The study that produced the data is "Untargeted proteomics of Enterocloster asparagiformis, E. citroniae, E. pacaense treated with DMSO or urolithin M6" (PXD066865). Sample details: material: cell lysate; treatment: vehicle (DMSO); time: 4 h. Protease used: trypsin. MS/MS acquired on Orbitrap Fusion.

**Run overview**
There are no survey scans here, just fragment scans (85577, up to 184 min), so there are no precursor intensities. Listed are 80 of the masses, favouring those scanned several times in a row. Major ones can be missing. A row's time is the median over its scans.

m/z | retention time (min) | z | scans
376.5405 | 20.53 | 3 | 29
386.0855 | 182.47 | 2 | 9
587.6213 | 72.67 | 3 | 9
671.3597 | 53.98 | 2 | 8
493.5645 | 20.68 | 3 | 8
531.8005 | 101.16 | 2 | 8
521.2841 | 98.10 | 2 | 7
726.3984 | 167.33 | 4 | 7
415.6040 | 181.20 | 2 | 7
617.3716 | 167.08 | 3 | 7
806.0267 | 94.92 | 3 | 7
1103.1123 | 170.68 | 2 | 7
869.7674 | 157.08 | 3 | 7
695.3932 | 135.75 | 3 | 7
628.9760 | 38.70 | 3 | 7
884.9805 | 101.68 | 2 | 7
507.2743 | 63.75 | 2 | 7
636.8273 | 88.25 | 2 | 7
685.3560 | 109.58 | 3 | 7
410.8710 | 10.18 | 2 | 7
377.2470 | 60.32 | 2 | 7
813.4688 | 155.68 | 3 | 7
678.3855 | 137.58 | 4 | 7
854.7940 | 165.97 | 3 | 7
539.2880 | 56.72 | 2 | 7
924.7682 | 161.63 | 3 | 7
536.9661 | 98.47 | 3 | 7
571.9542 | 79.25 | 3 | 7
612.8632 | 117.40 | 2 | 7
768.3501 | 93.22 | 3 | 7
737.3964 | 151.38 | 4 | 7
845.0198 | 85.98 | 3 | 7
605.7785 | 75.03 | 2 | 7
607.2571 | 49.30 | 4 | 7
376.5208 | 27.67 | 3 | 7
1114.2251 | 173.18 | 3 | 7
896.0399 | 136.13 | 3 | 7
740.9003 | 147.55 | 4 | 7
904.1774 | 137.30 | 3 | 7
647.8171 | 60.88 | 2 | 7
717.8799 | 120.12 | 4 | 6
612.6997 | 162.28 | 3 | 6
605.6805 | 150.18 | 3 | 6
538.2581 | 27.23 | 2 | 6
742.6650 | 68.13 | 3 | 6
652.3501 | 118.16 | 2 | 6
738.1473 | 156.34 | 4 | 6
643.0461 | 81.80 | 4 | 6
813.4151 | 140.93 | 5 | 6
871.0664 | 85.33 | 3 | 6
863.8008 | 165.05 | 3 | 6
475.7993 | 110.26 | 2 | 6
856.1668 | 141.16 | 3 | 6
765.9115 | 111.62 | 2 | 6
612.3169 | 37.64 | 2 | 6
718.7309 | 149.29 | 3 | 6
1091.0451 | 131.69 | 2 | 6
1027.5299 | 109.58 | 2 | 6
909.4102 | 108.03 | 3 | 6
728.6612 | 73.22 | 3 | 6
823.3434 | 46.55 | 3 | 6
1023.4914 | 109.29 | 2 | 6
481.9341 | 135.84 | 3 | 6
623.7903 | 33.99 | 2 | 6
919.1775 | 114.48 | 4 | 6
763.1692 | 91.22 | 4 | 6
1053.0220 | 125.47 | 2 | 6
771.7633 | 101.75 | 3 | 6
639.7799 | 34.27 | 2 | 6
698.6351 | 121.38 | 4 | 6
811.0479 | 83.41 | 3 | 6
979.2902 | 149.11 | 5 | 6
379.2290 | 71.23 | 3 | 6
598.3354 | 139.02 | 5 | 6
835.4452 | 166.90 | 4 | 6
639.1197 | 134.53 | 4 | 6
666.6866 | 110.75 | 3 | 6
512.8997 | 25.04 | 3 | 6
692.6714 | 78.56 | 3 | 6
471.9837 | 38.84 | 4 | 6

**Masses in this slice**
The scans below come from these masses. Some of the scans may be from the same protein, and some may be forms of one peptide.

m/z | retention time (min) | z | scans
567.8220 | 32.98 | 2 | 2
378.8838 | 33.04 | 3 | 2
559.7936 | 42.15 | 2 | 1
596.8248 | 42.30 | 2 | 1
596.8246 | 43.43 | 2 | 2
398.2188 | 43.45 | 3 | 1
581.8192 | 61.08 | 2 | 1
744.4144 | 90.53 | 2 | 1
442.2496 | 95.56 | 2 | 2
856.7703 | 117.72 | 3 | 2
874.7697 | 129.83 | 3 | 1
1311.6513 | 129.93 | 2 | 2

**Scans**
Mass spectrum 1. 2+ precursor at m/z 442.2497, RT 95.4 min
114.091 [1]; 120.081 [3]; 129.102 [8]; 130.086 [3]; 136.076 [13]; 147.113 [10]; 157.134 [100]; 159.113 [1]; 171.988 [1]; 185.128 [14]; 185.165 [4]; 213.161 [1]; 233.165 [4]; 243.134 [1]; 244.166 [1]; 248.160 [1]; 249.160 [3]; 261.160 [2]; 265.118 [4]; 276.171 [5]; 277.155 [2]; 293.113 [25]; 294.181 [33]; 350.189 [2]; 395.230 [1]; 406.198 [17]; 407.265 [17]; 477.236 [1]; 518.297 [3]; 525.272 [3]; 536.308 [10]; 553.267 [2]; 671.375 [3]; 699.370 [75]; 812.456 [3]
Match: AIYEIFK (near certain, 99%)
Source protein: Fucose isomerase (ABID13_003251, A0A3E2VJU2, Enterocloster citroniae)
What each peak is: 147.113 = y1 +K | 294.181 = y2 +F | 407.265 = y3 +I | 536.308 = y4 +E | 699.370 = y5 +Y | 350.189 = y5²⁺ | 812.456 = y6 +I | 185.128 = b2 +AI | 477.236 = b4 +YE | 129.102 = y1-H2O | 130.086 = y1-NH3 | 276.171 = y2-H2O | 277.155 = y2-NH3 | 518.297 = y4-H2O | 157.134 = a2 | 233.165 = IF-CO internal | 243.134 = EI internal | 261.160 = IF internal | 265.118 = YE-CO internal | 293.113 = YE internal | 406.198 = IYE internal | 553.267 = YEIF internal | 120.081 = immonium F | 136.076 = immonium Y

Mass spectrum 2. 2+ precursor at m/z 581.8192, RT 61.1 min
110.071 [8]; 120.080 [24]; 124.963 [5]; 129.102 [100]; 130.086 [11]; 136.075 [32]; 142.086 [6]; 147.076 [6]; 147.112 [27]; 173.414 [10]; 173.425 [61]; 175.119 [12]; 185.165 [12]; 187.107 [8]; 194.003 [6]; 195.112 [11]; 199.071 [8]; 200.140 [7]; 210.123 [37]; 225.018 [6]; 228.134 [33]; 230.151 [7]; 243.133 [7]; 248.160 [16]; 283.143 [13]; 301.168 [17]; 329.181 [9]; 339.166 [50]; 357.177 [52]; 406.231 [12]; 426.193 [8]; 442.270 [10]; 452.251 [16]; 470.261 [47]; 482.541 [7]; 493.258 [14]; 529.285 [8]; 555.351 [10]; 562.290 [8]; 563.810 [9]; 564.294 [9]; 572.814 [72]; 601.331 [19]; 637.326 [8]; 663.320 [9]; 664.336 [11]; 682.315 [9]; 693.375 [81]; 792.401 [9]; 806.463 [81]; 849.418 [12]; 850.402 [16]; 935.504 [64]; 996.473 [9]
Match: (+27.99)-AKELISSSATK (very likely, 90%)
Source protein: Aminoglycoside phosphotransferase family protein (WMQ36_26795, A0ABV1DDW3, Enterocloster hominis)
What each peak is: 147.112 = y1 +K | 248.160 = y2 +T | 406.231 = y4 +SA | 493.258 = y5 +S | 693.375 = y7 +IS | 806.463 = y8 +L | 935.504 = y9 +E | 228.134 = b2 +(+27.99)-AK | 357.177 = b3 +E | 470.261 = b4 +L | 129.102 = y1-H2O | 130.086 = y1-NH3 | 230.151 = y2-H2O | 562.290 = y6-H2O | 210.123 = b2-H2O | 339.166 = b3-H2O | 452.251 = b4-H2O | 200.140 = a2 | 329.181 = a3 | 572.814 = parent-H2O²⁺ | 243.133 = EL internal

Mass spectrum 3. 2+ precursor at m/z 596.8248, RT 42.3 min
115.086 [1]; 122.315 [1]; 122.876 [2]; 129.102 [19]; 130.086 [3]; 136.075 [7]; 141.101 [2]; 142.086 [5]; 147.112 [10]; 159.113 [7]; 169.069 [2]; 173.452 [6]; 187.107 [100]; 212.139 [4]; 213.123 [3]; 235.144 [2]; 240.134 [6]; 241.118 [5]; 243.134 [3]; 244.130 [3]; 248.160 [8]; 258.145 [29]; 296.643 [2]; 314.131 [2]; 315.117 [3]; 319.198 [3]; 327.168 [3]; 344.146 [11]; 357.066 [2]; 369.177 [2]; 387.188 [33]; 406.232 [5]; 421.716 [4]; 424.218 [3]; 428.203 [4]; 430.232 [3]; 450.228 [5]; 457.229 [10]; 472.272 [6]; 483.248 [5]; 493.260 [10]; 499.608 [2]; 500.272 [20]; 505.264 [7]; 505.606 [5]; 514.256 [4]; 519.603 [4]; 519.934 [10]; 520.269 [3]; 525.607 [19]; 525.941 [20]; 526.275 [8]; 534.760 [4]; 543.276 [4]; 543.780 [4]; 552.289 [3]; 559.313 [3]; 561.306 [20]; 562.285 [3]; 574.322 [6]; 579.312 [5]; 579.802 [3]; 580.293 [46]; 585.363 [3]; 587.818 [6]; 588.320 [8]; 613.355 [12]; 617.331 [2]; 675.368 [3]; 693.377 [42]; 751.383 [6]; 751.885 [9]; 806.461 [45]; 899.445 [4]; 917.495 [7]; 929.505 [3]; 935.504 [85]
Against scan 2, this peptide measures about 30.01 Da heavier. Recurring here: scan 2's y1, y2, y4, y5, y7, y8 and y9. Shifted by that mass: scan 2's b2 to 258.145, b3 to 387.188, b4 to 500.272.
Match: AK(+58.01)ELISSSATK (likely, 75%)
Source protein: Aminoglycoside phosphotransferase family protein (WMQ36_26795, A0ABV1DDW3, Enterocloster hominis), if the peptide is right
What each peak is: 147.112 = y1 +K | 248.160 = y2 +T | 319.198 = y3 +A | 406.232 = y4 +S | 493.260 = y5 +S | 580.293 = y6 +S | 693.377 = y7 +I | 806.461 = y8 +L | 935.504 = y9 +E | 561.306 = y10²⁺ +K(+58.01) | 258.145 = b2 +AK(+58.01) | 387.188 = b3 +E | 500.272 = b4 +L | 613.355 = b5 +I | 129.102 = y1-H2O | 130.086 = y1-NH3 | 562.285 = y6-H2O | 675.368 = y7-H2O | 917.495 = y9-H2O | 240.134 = b2-H2O | 241.118 = b2-NH3 | 369.177 = b3-H2O | 483.248 = b4-NH3 | 585.363 = a5 | 587.818 = parent-H2O²⁺ | 243.134 = EL internal | 588.320 = parent-H2O²⁺ 13C

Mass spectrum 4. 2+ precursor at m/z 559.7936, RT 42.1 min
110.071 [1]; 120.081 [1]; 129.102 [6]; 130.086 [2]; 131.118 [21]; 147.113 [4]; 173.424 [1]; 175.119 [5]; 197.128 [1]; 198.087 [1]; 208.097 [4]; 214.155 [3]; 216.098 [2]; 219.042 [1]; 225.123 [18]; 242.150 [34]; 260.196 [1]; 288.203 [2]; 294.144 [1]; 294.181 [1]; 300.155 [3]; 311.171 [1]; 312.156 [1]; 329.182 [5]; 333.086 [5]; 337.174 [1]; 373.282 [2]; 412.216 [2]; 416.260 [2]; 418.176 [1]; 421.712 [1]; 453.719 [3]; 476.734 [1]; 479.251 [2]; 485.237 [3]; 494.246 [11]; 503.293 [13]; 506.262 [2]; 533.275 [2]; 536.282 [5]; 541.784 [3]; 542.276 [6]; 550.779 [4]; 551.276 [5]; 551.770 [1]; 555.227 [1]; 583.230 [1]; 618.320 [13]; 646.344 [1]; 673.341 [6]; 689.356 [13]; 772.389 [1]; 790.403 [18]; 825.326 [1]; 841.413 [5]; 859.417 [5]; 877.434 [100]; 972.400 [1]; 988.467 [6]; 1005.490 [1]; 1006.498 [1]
Match: LQSTADSQLR (near certain, 99%)
Source protein: Fucose isomerase (ABID13_003251, A0A3E2VJU2, Enterocloster citroniae)
What each peak is: 175.119 = y1 +R | 288.203 = y2 +L | 416.260 = y3 +Q | 503.293 = y4 +S | 618.320 = y5 +D | 689.356 = y6 +A | 790.403 = y7 +T | 877.434 = y8 +S | 1005.490 = y9 +Q | 242.150 = b2 +LQ | 329.182 = b3 +S | 772.389 = y7-H2O | 859.417 = y8-H2O | 988.467 = y9-NH3 | 494.246 = y9-H2O²⁺ | 225.123 = b2-NH3 | 311.171 = b3-H2O | 312.156 = b3-NH3 | 412.216 = b4-H2O | 214.155 = a2 | 551.276 = parent-NH3²⁺ | 198.087 = QS-H2O internal | 216.098 = QS internal | 1006.498 = y9 13C

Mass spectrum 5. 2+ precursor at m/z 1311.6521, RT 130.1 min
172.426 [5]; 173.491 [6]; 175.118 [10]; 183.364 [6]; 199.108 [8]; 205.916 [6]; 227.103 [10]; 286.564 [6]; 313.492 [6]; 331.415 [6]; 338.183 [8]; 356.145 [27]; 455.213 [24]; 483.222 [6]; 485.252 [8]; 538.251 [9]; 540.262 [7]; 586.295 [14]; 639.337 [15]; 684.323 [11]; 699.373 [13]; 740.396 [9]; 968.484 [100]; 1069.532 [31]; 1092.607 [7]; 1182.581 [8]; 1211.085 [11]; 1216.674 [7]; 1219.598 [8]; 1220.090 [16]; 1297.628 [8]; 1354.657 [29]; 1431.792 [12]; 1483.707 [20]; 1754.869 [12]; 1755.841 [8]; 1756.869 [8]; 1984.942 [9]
Match: ALPEEVTQGTLEGDITPGDITFYR (near certain, 99%)
Source protein: Fucose isomerase (ABID13_003251, A0A3E2VJU2, Enterocloster citroniae)
What each peak is: 175.118 = y1 +R | 338.183 = y2 +Y | 485.252 = y3 +F | 586.295 = y4 +T | 699.373 = y5 +I | 968.484 = y8 +PGD | 1069.532 = y9 +T | 1297.628 = y11 +DI | 1354.657 = y12 +G | 1483.707 = y13 +E | 1754.869 = y16 +GTL | 1219.598 = y22²⁺ | 540.262 = b5 | 639.337 = b6 +V | 740.396 = b7 +T | 1211.085 = y22-NH3²⁺ | 199.108 = TP internal | 227.103 = PE internal | 356.145 = PEE internal | 455.213 = PEEV internal | 684.323 = PEEVTQ internal | 1220.090 = y22²⁺ 13C

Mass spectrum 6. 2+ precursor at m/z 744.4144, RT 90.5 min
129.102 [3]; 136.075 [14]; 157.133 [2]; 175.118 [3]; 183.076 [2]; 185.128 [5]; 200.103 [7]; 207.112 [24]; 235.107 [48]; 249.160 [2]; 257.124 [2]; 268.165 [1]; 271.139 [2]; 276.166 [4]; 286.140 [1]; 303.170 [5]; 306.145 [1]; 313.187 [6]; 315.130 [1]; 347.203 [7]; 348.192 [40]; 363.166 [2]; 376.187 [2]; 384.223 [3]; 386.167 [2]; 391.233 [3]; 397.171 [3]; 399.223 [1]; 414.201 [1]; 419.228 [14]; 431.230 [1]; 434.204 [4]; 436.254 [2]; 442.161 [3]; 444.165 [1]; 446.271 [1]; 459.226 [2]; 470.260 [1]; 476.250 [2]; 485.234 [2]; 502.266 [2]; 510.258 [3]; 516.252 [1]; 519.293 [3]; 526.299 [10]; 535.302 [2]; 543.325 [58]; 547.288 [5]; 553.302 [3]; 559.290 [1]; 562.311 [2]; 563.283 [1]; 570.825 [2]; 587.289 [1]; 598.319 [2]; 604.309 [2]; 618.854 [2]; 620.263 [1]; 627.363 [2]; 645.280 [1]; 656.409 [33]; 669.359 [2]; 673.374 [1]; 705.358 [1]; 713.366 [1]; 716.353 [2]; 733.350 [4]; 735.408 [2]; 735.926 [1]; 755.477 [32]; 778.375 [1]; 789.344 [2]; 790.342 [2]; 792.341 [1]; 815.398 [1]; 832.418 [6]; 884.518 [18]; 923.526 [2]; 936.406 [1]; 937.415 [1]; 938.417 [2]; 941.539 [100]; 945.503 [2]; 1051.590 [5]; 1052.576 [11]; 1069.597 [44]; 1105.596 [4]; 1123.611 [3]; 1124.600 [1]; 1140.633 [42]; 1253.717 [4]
Match: AYIAQGEVLPVATR (near certain, 99%)
Source protein: Fucose isomerase (ABID13_003251, A0A3E2VJU2, Enterocloster citroniae)
What each peak is: 175.118 = y1 +R | 276.166 = y2 +T | 347.203 = y3 +A | 446.271 = y4 +V | 543.325 = y5 +P | 656.409 = y6 +L | 755.477 = y7 +V | 884.518 = y8 +E | 941.539 = y9 +G | 1069.597 = y10 +Q | 535.302 = y10²⁺ | 1140.633 = y11 +A | 570.825 = y11²⁺ | 1253.717 = y12 +I | 627.363 = y12²⁺ | 235.107 = b2 +AY | 348.192 = b3 +I | 419.228 = b4 +A | 547.288 = b5 +Q | 604.309 = b6 +G | 733.350 = b7 +E | 832.418 = b8 +V | 945.503 = b9 +L | 526.299 = y5-NH3 | 923.526 = y9-H2O | 1051.590 = y10-H2O | 1052.576 = y10-NH3 | 562.311 = y11-NH3²⁺ | 618.854 = y12-NH3²⁺ | 815.398 = b8-NH3 | 1123.611 = b11-H2O | 1124.600 = b11-NH3 | 207.112 = a2 | 391.233 = a4 | 519.293 = a5 | 705.358 = a7 | 735.408 = parent-H2O²⁺ | 157.133 = IA-CO internal | 185.128 = IA internal | 200.103 = AQ internal | 257.124 = AQG internal | 268.165 = PVA internal | 286.140 = GEV internal | 313.187 = IAQ internal | 315.130 = QGE internal | 386.167 = AQGE internal | 399.223 = GEVL internal | 414.201 = QGEV internal | 476.250 = YIAQ internal | 136.075 = immonium Y

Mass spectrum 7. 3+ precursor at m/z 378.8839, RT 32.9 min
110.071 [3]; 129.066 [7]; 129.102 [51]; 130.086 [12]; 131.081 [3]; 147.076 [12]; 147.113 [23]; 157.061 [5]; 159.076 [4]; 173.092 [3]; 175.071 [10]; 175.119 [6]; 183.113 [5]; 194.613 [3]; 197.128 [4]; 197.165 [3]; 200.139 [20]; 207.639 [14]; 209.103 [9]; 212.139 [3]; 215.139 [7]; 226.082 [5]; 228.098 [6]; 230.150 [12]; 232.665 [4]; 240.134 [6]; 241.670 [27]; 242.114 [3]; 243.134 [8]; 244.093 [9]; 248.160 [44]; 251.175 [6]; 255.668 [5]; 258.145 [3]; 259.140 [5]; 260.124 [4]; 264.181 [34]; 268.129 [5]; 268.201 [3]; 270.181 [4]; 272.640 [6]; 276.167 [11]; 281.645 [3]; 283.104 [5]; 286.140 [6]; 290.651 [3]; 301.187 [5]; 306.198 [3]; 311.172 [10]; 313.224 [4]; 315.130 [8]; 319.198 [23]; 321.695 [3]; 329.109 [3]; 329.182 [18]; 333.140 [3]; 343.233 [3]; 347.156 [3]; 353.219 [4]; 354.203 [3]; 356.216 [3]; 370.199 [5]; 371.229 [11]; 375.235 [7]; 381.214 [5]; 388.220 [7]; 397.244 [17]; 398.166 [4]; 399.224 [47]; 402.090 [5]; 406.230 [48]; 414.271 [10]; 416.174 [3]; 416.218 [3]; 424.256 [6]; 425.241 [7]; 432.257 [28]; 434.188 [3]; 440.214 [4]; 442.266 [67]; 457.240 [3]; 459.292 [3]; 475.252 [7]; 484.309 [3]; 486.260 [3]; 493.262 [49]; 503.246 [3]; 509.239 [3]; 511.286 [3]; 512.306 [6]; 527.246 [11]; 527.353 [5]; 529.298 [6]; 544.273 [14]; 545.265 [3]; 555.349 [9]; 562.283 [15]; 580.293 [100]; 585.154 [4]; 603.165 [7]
Relative to scan 2, the neutral mass is about 27.99 Da lighter. The peaks in common include that scan's y1, y2, y4 and y5. Moved by the same mass: scan 2's b2 to 200.139, b3 to 329.182, b4 to 442.266.
Match: AKELISSSATK (near certain, 99%)
Source protein: Aminoglycoside phosphotransferase family protein (WMQ36_26795, A0ABV1DDW3, Enterocloster hominis)
What each peak is: 147.113 = y1 +K | 248.160 = y2 +T | 319.198 = y3 +A | 406.230 = y4 +S | 493.262 = y5 +S | 580.293 = y6 +S | 290.651 = y6²⁺ | 200.139 = b2 +AK | 329.182 = b3 +E | 442.266 = b4 +L | 555.349 = b5 +I | 321.695 = b6²⁺ +S | 129.102 = y1-H2O | 130.086 = y1-NH3 | 230.150 = y2-H2O | 388.220 = y4-H2O | 194.613 = y4-H2O²⁺ | 475.252 = y5-H2O | 562.283 = y6-H2O | 281.645 = y6-H2O²⁺ | 183.113 = b2-NH3 | 311.172 = b3-H2O | 424.256 = b4-H2O | 425.241 = b4-NH3 | 486.260 = b10-NH3²⁺ | 301.187 = a3 | 414.271 = a4 | 527.353 = a5 | 131.081 = SA-CO internal | 147.076 = SS-CO internal | 157.061 = SS-H2O internal | 159.076 = SA internal | 173.092 = AT internal | 175.071 = SS internal | 215.139 = EL-CO internal | 240.134 = KE-H2O internal | 242.114 = SAT-H2O internal | 243.134 = EL internal | 258.145 = KE internal | 260.124 = SAT internal | 333.140 = SSSA internal | 347.156 = SSAT internal | 353.219 = KEL-H2O internal | 356.216 = ELI internal | 371.229 = KEL internal | 484.309 = KELI internal

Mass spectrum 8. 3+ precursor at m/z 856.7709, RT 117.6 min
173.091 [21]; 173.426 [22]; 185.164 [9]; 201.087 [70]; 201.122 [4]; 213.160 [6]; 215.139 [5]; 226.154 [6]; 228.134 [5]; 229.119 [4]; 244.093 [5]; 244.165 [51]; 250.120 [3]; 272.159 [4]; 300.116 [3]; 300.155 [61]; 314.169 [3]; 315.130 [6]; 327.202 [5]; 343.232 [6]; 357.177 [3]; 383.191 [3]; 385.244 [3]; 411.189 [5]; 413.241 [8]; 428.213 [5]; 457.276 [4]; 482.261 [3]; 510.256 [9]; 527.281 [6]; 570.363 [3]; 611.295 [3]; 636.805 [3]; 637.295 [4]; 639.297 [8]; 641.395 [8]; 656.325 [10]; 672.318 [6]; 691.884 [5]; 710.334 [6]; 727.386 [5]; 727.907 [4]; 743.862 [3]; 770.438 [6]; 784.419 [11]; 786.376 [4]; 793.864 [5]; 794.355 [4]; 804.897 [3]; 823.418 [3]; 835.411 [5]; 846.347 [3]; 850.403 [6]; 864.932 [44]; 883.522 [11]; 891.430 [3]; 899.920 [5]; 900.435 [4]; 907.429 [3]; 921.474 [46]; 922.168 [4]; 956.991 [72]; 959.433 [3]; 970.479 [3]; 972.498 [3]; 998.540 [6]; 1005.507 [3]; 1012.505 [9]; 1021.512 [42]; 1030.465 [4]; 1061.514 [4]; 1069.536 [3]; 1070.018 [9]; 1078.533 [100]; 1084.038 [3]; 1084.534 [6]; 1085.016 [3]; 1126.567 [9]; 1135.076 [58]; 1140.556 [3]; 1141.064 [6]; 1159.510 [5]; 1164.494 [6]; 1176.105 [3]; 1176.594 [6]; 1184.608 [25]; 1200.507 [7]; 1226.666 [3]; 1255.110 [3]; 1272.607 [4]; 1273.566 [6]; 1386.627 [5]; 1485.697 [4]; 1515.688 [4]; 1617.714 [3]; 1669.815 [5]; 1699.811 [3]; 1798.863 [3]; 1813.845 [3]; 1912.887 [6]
Match: AEVLNEALC[+58.0055]NARVEDIEALNVPK (very likely, 90%)
Source protein: Aminoglycoside phosphotransferase family protein (WMQ36_26795, A0ABV1DDW3, Enterocloster hominis)
What each peak is: 244.165 = y2 +PK | 343.232 = y3 +V | 457.276 = y4 +N | 570.363 = y5 +L | 641.395 = y6 +A | 770.438 = y7 +E | 883.522 = y8 +I | 1226.666 = y11 +VED | 691.884 = y12²⁺ +R | 784.419 = y14²⁺ +NA | 864.932 = y15²⁺ +C[+58.0055] | 921.474 = y16²⁺ +L | 956.991 = y17²⁺ +A | 1021.512 = y18²⁺ +E | 1078.533 = y19²⁺ +N | 1135.076 = y20²⁺ +L | 1184.608 = y21²⁺ +V | 201.087 = b2 +AE | 300.155 = b3 +V | 413.241 = b4 +L | 527.281 = b5 +N | 656.325 = b6 +E | 1798.863 = b16 | 226.154 = y2-H2O | 1012.505 = y18-H2O²⁺ | 1069.536 = y19-H2O²⁺ | 1070.018 = y19-NH3²⁺ | 1126.567 = y20-NH3²⁺ | 1176.105 = y21-NH3²⁺ | 510.256 = b5-NH3 | 639.297 = b6-NH3 | 710.334 = b7-NH3 | 823.418 = b8-NH3 | 173.091 = a2 | 272.159 = a3 | 385.244 = a4 | 185.164 = VL-CO internal | 201.122 = EV-CO internal | 213.160 = VL internal | 228.134 = LN internal | 229.119 = EV internal | 244.093 = NE internal | 314.169 = EAL internal | 315.130 = NEA internal | 327.202 = VLN internal | 357.177 = LNE internal | 428.213 = LNEA internal

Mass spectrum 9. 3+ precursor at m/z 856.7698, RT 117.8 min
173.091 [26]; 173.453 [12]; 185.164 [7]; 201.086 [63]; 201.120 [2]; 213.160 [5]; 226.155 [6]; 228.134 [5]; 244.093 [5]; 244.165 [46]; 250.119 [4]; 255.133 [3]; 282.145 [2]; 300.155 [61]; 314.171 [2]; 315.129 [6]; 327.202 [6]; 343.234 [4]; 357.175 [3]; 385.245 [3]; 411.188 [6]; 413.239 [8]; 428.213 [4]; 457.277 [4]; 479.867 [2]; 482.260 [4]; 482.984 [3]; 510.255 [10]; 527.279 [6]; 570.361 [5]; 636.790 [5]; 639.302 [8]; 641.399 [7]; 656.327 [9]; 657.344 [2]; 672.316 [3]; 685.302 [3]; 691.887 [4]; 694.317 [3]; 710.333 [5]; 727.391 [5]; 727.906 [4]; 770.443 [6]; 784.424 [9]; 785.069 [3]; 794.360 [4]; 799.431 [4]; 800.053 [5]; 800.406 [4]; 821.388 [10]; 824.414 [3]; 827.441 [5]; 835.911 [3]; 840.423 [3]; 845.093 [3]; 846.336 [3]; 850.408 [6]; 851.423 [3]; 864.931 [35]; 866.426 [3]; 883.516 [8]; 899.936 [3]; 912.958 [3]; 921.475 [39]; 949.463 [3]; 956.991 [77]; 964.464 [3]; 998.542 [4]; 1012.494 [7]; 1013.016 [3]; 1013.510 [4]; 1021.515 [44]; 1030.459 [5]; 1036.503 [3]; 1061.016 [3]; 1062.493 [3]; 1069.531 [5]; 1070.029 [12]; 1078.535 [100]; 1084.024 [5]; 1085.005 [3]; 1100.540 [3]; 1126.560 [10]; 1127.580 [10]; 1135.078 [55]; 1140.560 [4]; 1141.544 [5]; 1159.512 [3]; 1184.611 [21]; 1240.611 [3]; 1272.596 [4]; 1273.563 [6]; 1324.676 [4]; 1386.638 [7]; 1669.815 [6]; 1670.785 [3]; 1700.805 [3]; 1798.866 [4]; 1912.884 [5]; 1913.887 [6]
The same precursor as scan 8 and at about the same time. The peaks in common include scan 8's y14²⁺, y15²⁺, y16²⁺, y17²⁺, y18²⁺, y19²⁺, y20²⁺ and y21²⁺.
Match: AEVLNEALC[+58.0055]NARVEDIEALNVPK (very likely, 90%)
Source protein: Aminoglycoside phosphotransferase family protein (WMQ36_26795, A0ABV1DDW3, Enterocloster hominis)
What each peak is: 244.165 = y2 +PK | 343.234 = y3 +V | 457.277 = y4 +N | 570.361 = y5 +L | 641.399 = y6 +A | 770.443 = y7 +E | 883.516 = y8 +I | 998.542 = y9 +D | 691.887 = y12²⁺ +RVE | 784.424 = y14²⁺ +NA | 864.931 = y15²⁺ +C[+58.0055] | 921.475 = y16²⁺ +L | 956.991 = y17²⁺ +A | 1021.515 = y18²⁺ +E | 1078.535 = y19²⁺ +N | 1135.078 = y20²⁺ +L | 1184.611 = y21²⁺ +V | 201.086 = b2 +AE | 300.155 = b3 +V | 413.239 = b4 +L | 527.279 = b5 +N | 656.327 = b6 +E | 1798.866 = b16 | 899.936 = b16²⁺ | 964.464 = b17²⁺ +E | 226.155 = y2-H2O | 912.958 = y16-NH3²⁺ | 1069.531 = y19-H2O²⁺ | 1070.029 = y19-NH3²⁺ | 1126.560 = y20-NH3²⁺ | 1240.611 = y22-NH3²⁺ | 282.145 = b3-H2O | 510.255 = b5-NH3 | 639.302 = b6-NH3 | 710.333 = b7-NH3 | 173.091 = a2 | 385.245 = a4 | 185.164 = VL-CO internal | 213.160 = VL internal | 228.134 = LN internal | 244.093 = NE internal | 314.171 = EAL internal | 315.129 = NEA internal | 327.202 = VLN internal | 357.175 = LNE internal | 428.213 = LNEA internal

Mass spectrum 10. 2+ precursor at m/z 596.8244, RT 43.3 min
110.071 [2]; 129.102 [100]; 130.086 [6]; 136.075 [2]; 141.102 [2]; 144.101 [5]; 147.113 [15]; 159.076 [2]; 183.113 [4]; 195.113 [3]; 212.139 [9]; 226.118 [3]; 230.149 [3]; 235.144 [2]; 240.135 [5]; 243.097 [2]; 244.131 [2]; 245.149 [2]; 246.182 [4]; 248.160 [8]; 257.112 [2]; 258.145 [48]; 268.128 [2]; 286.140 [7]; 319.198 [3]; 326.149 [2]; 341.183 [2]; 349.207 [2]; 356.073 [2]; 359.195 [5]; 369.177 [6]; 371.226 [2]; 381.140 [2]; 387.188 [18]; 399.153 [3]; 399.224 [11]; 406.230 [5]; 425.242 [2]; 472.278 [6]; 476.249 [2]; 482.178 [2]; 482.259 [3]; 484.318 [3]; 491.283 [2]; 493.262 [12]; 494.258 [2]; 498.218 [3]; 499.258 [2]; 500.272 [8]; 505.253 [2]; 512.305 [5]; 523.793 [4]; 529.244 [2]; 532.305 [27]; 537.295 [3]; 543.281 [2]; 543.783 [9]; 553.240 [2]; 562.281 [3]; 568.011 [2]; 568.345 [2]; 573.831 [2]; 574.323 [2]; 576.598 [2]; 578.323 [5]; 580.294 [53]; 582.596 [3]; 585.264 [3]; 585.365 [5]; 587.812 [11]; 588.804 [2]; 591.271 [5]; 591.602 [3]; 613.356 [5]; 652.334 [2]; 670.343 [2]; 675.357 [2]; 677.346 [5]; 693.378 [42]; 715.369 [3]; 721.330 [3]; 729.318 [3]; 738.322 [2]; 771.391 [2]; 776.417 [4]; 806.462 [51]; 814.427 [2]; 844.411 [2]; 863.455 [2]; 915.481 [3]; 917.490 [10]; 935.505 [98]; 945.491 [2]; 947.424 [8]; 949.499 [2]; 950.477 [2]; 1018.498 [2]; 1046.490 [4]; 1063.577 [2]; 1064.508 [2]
Match: AK(+58.01)ELISSSATK (toss-up, 50%)
Source protein: Aminoglycoside phosphotransferase family protein (WMQ36_26795, A0ABV1DDW3, Enterocloster hominis), if the peptide is right
What each peak is: 147.113 = y1 +K | 248.160 = y2 +T | 319.198 = y3 +A | 406.230 = y4 +S | 493.262 = y5 +S | 580.294 = y6 +S | 693.378 = y7 +I | 806.462 = y8 +L | 935.505 = y9 +E | 258.145 = b2 +AK(+58.01) | 387.188 = b3 +E | 500.272 = b4 +L | 613.356 = b5 +I | 945.491 = b9 | 129.102 = y1-H2O | 130.086 = y1-NH3 | 562.281 = y6-H2O | 917.490 = y9-H2O | 240.135 = b2-H2O | 369.177 = b3-H2O | 482.259 = b4-H2O | 230.149 = a2 | 359.195 = a3 | 472.278 = a4 | 585.365 = a5 | 159.076 = SA internal

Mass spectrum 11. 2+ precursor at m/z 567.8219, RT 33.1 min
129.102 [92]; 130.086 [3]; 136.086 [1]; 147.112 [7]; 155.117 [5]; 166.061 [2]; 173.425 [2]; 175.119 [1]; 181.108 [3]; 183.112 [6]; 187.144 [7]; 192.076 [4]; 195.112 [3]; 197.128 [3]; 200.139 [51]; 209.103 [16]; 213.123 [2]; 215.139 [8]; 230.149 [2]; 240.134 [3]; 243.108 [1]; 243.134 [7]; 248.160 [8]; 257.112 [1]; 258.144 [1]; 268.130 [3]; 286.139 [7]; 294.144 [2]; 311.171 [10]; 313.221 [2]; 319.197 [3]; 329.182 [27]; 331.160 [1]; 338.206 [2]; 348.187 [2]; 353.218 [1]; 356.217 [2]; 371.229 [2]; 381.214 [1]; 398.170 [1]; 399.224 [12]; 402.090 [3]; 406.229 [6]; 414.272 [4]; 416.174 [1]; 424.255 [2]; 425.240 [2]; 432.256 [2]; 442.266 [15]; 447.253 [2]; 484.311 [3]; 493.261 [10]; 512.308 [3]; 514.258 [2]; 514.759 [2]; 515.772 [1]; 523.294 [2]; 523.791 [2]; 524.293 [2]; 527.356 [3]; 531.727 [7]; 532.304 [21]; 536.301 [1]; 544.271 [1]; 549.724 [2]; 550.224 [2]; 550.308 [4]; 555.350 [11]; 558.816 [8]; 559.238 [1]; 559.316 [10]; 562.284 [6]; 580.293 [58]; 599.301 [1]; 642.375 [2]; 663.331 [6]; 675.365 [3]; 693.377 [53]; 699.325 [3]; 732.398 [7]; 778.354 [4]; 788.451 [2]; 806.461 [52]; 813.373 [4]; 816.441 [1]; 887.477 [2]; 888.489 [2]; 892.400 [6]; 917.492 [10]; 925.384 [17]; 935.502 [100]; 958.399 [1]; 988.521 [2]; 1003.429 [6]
The same neutral mass as scan 7, at another charge and at about the same time. Recurring here: scan 7's b4, b5, y1, y2, y3, y4, y5 and y6.
Match: AKELISSSATK (near certain, 99%)
Source protein: Aminoglycoside phosphotransferase family protein (WMQ36_26795, A0ABV1DDW3, Enterocloster hominis)
What each peak is: 147.112 = y1 +K | 248.160 = y2 +T | 319.197 = y3 +A | 406.229 = y4 +S | 493.261 = y5 +S | 580.293 = y6 +S | 693.377 = y7 +I | 806.461 = y8 +L | 935.502 = y9 +E | 532.304 = y10²⁺ +K | 200.139 = b2 +AK | 329.182 = b3 +E | 442.266 = b4 +L | 555.350 = b5 +I | 642.375 = b6 +S | 816.441 = b8 +SS | 887.477 = b9 +A | 988.521 = b10 +T | 129.102 = y1-H2O | 130.086 = y1-NH3 | 230.149 = y2-H2O | 562.284 = y6-H2O | 675.365 = y7-H2O | 788.451 = y8-H2O | 917.492 = y9-H2O | 523.294 = y10-H2O²⁺ | 523.791 = y10-NH3²⁺ | 183.112 = b2-NH3 | 311.171 = b3-H2O | 424.255 = b4-H2O | 425.240 = b4-NH3 | 414.272 = a4 | 527.356 = a5 | 558.816 = parent-H2O²⁺ | 215.139 = EL-CO internal | 240.134 = KE-H2O internal | 243.134 = EL internal | 258.144 = KE internal | 338.206 = ELI-H2O internal | 353.218 = KEL-H2O internal | 356.217 = ELI internal | 371.229 = KEL internal | 484.311 = KELI internal | 524.293 = y10-NH3²⁺ 13C | 559.316 = parent-H2O²⁺ 13C

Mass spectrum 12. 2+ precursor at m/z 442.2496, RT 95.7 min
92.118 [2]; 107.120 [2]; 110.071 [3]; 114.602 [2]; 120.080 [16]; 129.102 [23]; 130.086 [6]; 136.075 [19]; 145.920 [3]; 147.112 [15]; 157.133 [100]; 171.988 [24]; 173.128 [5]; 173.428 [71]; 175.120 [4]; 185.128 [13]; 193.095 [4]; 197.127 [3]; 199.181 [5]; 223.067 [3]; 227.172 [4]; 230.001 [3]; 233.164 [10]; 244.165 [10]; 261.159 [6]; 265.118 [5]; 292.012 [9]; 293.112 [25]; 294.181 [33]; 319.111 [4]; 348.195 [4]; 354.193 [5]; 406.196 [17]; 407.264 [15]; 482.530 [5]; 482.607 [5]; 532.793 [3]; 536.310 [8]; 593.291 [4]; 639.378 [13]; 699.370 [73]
The same precursor as scan 1 and at about the same time. Shared peaks include that scan's b2, y1, y2, y3, y4 and y5.
Match: AIYEIFK (near certain, 99%)
Source protein: Fucose isomerase (ABID13_003251, A0A3E2VJU2, Enterocloster citroniae)
What each peak is: 147.112 = y1 +K | 294.181 = y2 +F | 407.264 = y3 +I | 536.310 = y4 +E | 699.370 = y5 +Y | 185.128 = b2 +AI | 348.195 = b3 +Y | 129.102 = y1-H2O | 130.086 = y1-NH3 | 157.133 = a2 | 233.164 = IF-CO internal | 261.159 = IF internal | 265.118 = YE-CO internal | 293.112 = YE internal | 406.196 = IYE internal | 120.080 = immonium F | 136.075 = immonium Y

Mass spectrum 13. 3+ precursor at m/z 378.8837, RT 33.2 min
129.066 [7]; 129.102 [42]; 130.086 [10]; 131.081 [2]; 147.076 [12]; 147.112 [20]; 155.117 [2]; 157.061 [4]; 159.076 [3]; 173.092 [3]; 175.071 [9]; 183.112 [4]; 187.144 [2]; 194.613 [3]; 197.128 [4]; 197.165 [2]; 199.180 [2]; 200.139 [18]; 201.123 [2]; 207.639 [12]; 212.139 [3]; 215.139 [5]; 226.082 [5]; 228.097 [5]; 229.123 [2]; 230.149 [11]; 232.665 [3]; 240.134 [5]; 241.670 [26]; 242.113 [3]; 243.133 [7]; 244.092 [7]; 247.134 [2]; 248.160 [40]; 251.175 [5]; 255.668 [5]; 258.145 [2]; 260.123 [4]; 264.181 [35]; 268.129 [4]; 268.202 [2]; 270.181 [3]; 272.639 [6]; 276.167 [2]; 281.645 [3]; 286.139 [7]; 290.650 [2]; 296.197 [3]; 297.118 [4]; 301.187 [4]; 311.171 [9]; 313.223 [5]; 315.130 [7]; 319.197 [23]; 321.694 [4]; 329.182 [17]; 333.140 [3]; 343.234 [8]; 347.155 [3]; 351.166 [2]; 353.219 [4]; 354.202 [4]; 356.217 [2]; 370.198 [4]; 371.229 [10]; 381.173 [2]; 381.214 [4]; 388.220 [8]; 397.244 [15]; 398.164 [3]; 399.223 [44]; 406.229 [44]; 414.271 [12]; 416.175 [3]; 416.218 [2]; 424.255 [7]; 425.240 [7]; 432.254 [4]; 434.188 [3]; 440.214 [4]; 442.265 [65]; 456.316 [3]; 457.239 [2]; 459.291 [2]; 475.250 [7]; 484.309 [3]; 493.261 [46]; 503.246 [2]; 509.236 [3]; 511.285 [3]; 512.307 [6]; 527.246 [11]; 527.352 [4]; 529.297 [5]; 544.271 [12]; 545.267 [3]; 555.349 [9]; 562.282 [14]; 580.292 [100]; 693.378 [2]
The same neutral mass as scan 11, in a different charge state and at about the same time. Shared peaks include that scan's b5, y1, y2, y3, y4, y5, y6 and y7.
Match: AKELISSSATK (near certain, 99%)
Source protein: Aminoglycoside phosphotransferase family protein (WMQ36_26795, A0ABV1DDW3, Enterocloster hominis)
What each peak is: 147.112 = y1 +K | 248.160 = y2 +T | 319.197 = y3 +A | 406.229 = y4 +S | 493.261 = y5 +S | 247.134 = y5²⁺ | 580.292 = y6 +S | 290.650 = y6²⁺ | 693.378 = y7 +I | 200.139 = b2 +AK | 329.182 = b3 +E | 442.265 = b4 +L | 555.349 = b5 +I | 321.694 = b6²⁺ +S | 129.102 = y1-H2O | 130.086 = y1-NH3 | 230.149 = y2-H2O | 388.220 = y4-H2O | 194.613 = y4-H2O²⁺ | 475.250 = y5-H2O | 562.282 = y6-H2O | 281.645 = y6-H2O²⁺ | 183.112 = b2-NH3 | 311.171 = b3-H2O | 424.255 = b4-H2O | 425.240 = b4-NH3 | 301.187 = a3 | 414.271 = a4 | 527.352 = a5 | 131.081 = SA-CO internal | 147.076 = SS-CO internal | 157.061 = SS-H2O internal | 159.076 = SA internal | 173.092 = AT internal | 175.071 = SS internal | 201.123 = IS internal | 215.139 = EL-CO internal | 240.134 = KE-H2O internal | 242.113 = SAT-H2O internal | 243.133 = EL internal | 258.145 = KE internal | 260.123 = SAT internal | 333.140 = SSSA internal | 347.155 = SSAT internal | 353.219 = KEL-H2O internal | 356.217 = ELI internal | 371.229 = KEL internal | 484.309 = KELI internal

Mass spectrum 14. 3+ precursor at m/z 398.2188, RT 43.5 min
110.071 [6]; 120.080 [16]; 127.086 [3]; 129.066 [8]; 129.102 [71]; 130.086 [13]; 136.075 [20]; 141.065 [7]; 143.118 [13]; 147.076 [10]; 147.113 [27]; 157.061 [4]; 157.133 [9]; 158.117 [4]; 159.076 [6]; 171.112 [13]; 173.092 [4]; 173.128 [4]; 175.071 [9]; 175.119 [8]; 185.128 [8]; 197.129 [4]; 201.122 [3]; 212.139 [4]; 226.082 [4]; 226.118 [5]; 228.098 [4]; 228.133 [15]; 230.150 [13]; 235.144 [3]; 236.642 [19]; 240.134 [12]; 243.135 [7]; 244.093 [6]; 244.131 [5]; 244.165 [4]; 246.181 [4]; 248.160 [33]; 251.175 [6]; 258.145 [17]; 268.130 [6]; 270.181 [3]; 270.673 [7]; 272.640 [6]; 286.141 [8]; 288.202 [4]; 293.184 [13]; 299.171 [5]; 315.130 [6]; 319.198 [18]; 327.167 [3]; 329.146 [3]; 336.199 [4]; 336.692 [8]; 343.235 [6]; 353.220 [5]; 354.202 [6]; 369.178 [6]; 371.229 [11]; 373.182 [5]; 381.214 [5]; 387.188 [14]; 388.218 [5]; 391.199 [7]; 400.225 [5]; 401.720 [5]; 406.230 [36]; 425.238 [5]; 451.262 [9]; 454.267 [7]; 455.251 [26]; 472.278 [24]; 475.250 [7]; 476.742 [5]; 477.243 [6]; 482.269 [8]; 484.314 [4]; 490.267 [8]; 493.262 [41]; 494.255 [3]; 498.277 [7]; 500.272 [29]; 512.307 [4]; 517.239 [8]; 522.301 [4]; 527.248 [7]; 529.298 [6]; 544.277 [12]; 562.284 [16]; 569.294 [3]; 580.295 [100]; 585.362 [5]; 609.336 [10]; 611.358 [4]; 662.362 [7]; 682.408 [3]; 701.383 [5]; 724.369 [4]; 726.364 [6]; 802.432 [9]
Relative to scan 7, this peptide measures about 58.00 Da heavier. The peaks in common include that scan's y1, y2, y3, y4, y5 and y6. Shifted by that mass: scan 7's b2 to 258.145, b3 to 387.188, b4 to 500.272.
Match: AK(+58.01)ELISSSATK (likely, 75%)
Source protein: Aminoglycoside phosphotransferase family protein (WMQ36_26795, A0ABV1DDW3, Enterocloster hominis), if the peptide is right
What each peak is: 147.113 = y1 +K | 248.160 = y2 +T | 319.198 = y3 +A | 406.230 = y4 +S | 493.262 = y5 +S | 580.295 = y6 +S | 258.145 = b2 +AK(+58.01) | 387.188 = b3 +E | 500.272 = b4 +L | 129.102 = y1-H2O | 130.086 = y1-NH3 | 388.218 = y4-H2O | 475.250 = y5-H2O | 562.284 = y6-H2O | 240.134 = b2-H2O | 369.178 = b3-H2O | 230.150 = a2 | 472.278 = a4

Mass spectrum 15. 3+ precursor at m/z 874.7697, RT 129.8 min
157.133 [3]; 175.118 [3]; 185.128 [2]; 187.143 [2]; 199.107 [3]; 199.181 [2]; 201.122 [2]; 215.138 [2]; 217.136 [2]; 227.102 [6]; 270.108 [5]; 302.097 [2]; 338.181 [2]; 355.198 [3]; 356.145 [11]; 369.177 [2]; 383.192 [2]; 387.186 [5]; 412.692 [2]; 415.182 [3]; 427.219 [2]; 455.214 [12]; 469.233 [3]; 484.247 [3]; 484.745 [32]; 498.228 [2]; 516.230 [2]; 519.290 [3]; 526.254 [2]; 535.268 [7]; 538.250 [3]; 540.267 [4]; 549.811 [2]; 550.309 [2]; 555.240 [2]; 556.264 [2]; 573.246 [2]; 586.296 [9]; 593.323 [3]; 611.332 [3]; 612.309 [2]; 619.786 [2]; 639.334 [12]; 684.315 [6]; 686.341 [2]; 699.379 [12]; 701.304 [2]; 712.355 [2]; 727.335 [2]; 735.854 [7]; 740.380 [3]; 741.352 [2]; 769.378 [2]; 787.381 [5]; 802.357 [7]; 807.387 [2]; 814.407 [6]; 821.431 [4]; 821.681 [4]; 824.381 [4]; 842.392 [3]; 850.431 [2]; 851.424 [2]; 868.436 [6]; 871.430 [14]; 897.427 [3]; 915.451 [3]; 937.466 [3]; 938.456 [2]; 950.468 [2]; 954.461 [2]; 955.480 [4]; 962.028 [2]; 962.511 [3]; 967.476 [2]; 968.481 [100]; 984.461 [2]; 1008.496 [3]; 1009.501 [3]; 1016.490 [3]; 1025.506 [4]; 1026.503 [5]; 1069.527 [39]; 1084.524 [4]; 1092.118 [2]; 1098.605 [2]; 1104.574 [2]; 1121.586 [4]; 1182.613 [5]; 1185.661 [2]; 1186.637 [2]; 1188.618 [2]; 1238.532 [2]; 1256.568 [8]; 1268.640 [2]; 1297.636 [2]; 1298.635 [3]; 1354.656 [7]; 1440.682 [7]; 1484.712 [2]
The same neutral mass as scan 5, at another charge and at about the same time. Shared peaks include scan 5's y1, y2, y4, y5, y8, y9, y11 and y12.
Match: ALPEEVTQGTLEGDITPGDITFYR (near certain, 99%)
Source protein: Fucose isomerase (ABID13_003251, A0A3E2VJU2, Enterocloster citroniae)
What each peak is: 175.118 = y1 +R | 338.181 = y2 +Y | 586.296 = y4 +TF | 699.379 = y5 +I | 814.407 = y6 +D | 871.430 = y7 +G | 968.481 = y8 +P | 484.745 = y8²⁺ | 1069.527 = y9 +T | 535.268 = y9²⁺ | 1182.613 = y10 +I | 1297.636 = y11 +D | 1354.656 = y12 +G | 185.128 = b2 +AL | 540.267 = b5 +PEE | 639.334 = b6 +V | 740.380 = b7 +T | 868.436 = b8 +Q | 1026.503 = b10 +GT | 1268.640 = b12 +LE | 1440.682 = b14 +GD | 950.468 = y8-H2O | 850.431 = b8-H2O | 1008.496 = b10-H2O | 1121.586 = b11-H2O | 157.133 = a2 | 187.143 = TL-CO internal | 199.107 = TP internal | 201.122 = VT internal | 215.138 = TL internal | 227.102 = PE internal | 270.108 = PGD internal | 302.097 = EGD internal | 356.145 = PEE internal | 383.192 = PGDI internal | 387.186 = GDIT internal | 415.182 = LEGD internal | 427.219 = DITP internal | 455.214 = PEEV internal | 556.264 = PEEVT internal | 684.315 = PEEVTQ internal | 1009.501 = b10-H2O 13C | 1298.635 = y11 13C

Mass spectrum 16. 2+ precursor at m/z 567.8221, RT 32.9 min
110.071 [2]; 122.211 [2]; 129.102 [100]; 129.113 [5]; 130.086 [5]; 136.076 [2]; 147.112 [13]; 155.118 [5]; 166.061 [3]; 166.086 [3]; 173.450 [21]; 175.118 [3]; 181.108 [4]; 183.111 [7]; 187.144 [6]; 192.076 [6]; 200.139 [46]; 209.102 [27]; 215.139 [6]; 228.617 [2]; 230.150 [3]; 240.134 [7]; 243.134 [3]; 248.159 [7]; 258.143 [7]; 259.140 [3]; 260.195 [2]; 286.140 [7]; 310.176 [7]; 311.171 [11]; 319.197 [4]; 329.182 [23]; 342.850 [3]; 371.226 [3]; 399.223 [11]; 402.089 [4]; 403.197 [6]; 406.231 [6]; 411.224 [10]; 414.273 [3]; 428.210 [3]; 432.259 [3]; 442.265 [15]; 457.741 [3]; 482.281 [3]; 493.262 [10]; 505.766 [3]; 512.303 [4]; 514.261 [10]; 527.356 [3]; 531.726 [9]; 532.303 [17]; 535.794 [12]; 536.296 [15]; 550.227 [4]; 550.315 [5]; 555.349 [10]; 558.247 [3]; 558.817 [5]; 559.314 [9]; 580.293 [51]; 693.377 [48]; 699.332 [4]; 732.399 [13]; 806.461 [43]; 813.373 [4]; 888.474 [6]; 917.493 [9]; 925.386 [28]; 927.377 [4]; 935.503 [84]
Same neutral mass as scan 7, at another charge and at about the same time. The peaks in common include scan 7's b4, b5, y1, y2, y3, y4, y5 and y6.
Match: AKELISSSATK (near certain, 99%)
Source protein: Aminoglycoside phosphotransferase family protein (WMQ36_26795, A0ABV1DDW3, Enterocloster hominis)
What each peak is: 147.112 = y1 +K | 248.159 = y2 +T | 319.197 = y3 +A | 406.231 = y4 +S | 493.262 = y5 +S | 580.293 = y6 +S | 693.377 = y7 +I | 806.461 = y8 +L | 935.503 = y9 +E | 532.303 = y10²⁺ +K | 200.139 = b2 +AK | 329.182 = b3 +E | 442.265 = b4 +L | 555.349 = b5 +I | 129.102 = y1-H2O | 130.086 = y1-NH3 | 230.150 = y2-H2O | 917.493 = y9-H2O | 183.111 = b2-NH3 | 311.171 = b3-H2O | 414.273 = a4 | 527.356 = a5 | 558.817 = parent-H2O²⁺ | 215.139 = EL-CO internal | 240.134 = KE-H2O internal | 243.134 = EL internal | 258.143 = KE internal | 371.226 = KEL internal

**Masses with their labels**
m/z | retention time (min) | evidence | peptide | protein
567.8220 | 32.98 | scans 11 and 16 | AKELISSSATK | Aminoglycoside phosphotransferase family protein (A0ABV1DDW3)
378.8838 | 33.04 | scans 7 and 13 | AKELISSSATK | Aminoglycoside phosphotransferase family protein (A0ABV1DDW3)
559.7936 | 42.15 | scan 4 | LQSTADSQLR | Fucose isomerase (A0A3E2VJU2)
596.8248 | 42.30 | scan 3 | AK(+58.01)ELISSSATK (uncertain) | Aminoglycoside phosphotransferase family protein (A0ABV1DDW3), if the peptide is right
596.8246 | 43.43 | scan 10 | AK(+58.01)ELISSSATK (only a guess) | Aminoglycoside phosphotransferase family protein (A0ABV1DDW3), if the peptide is right
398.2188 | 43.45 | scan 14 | AK(+58.01)ELISSSATK (uncertain) | Aminoglycoside phosphotransferase family protein (A0ABV1DDW3), if the peptide is right
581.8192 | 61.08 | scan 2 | (+27.99)-AKELISSSATK | Aminoglycoside phosphotransferase family protein (A0ABV1DDW3)
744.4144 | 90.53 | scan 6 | AYIAQGEVLPVATR | Fucose isomerase (A0A3E2VJU2)
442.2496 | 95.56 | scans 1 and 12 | AIYEIFK | Fucose isomerase (A0A3E2VJU2)
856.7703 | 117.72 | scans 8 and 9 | AEVLNEALC[+58.0055]NARVEDIEALNVPK | Aminoglycoside phosphotransferase family protein (A0ABV1DDW3)
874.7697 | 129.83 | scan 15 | ALPEEVTQGTLEGDITPGDITFYR | Fucose isomerase (A0A3E2VJU2)
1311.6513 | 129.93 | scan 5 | ALPEEVTQGTLEGDITPGDITFYR | Fucose isomerase (A0A3E2VJU2)

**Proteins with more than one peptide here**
- Scans 1, 4, 5, 6, 12 and 15: 4 peptides of Fucose isomerase (ABID13_003251, A0A3E2VJU2, Enterocloster citroniae). These scans cover residues 375-422 and 462-468 of its 494 residues.
- Scans 2, 7, 8, 9, 11, 13 and 16: 2 peptides of Aminoglycoside phosphotransferase family protein (WMQ36_26795, A0ABV1DDW3, Enterocloster hominis). These scans cover residues 2-12 and 32-54 of its 249 residues. Scans 3, 10 and 14 may belong here too.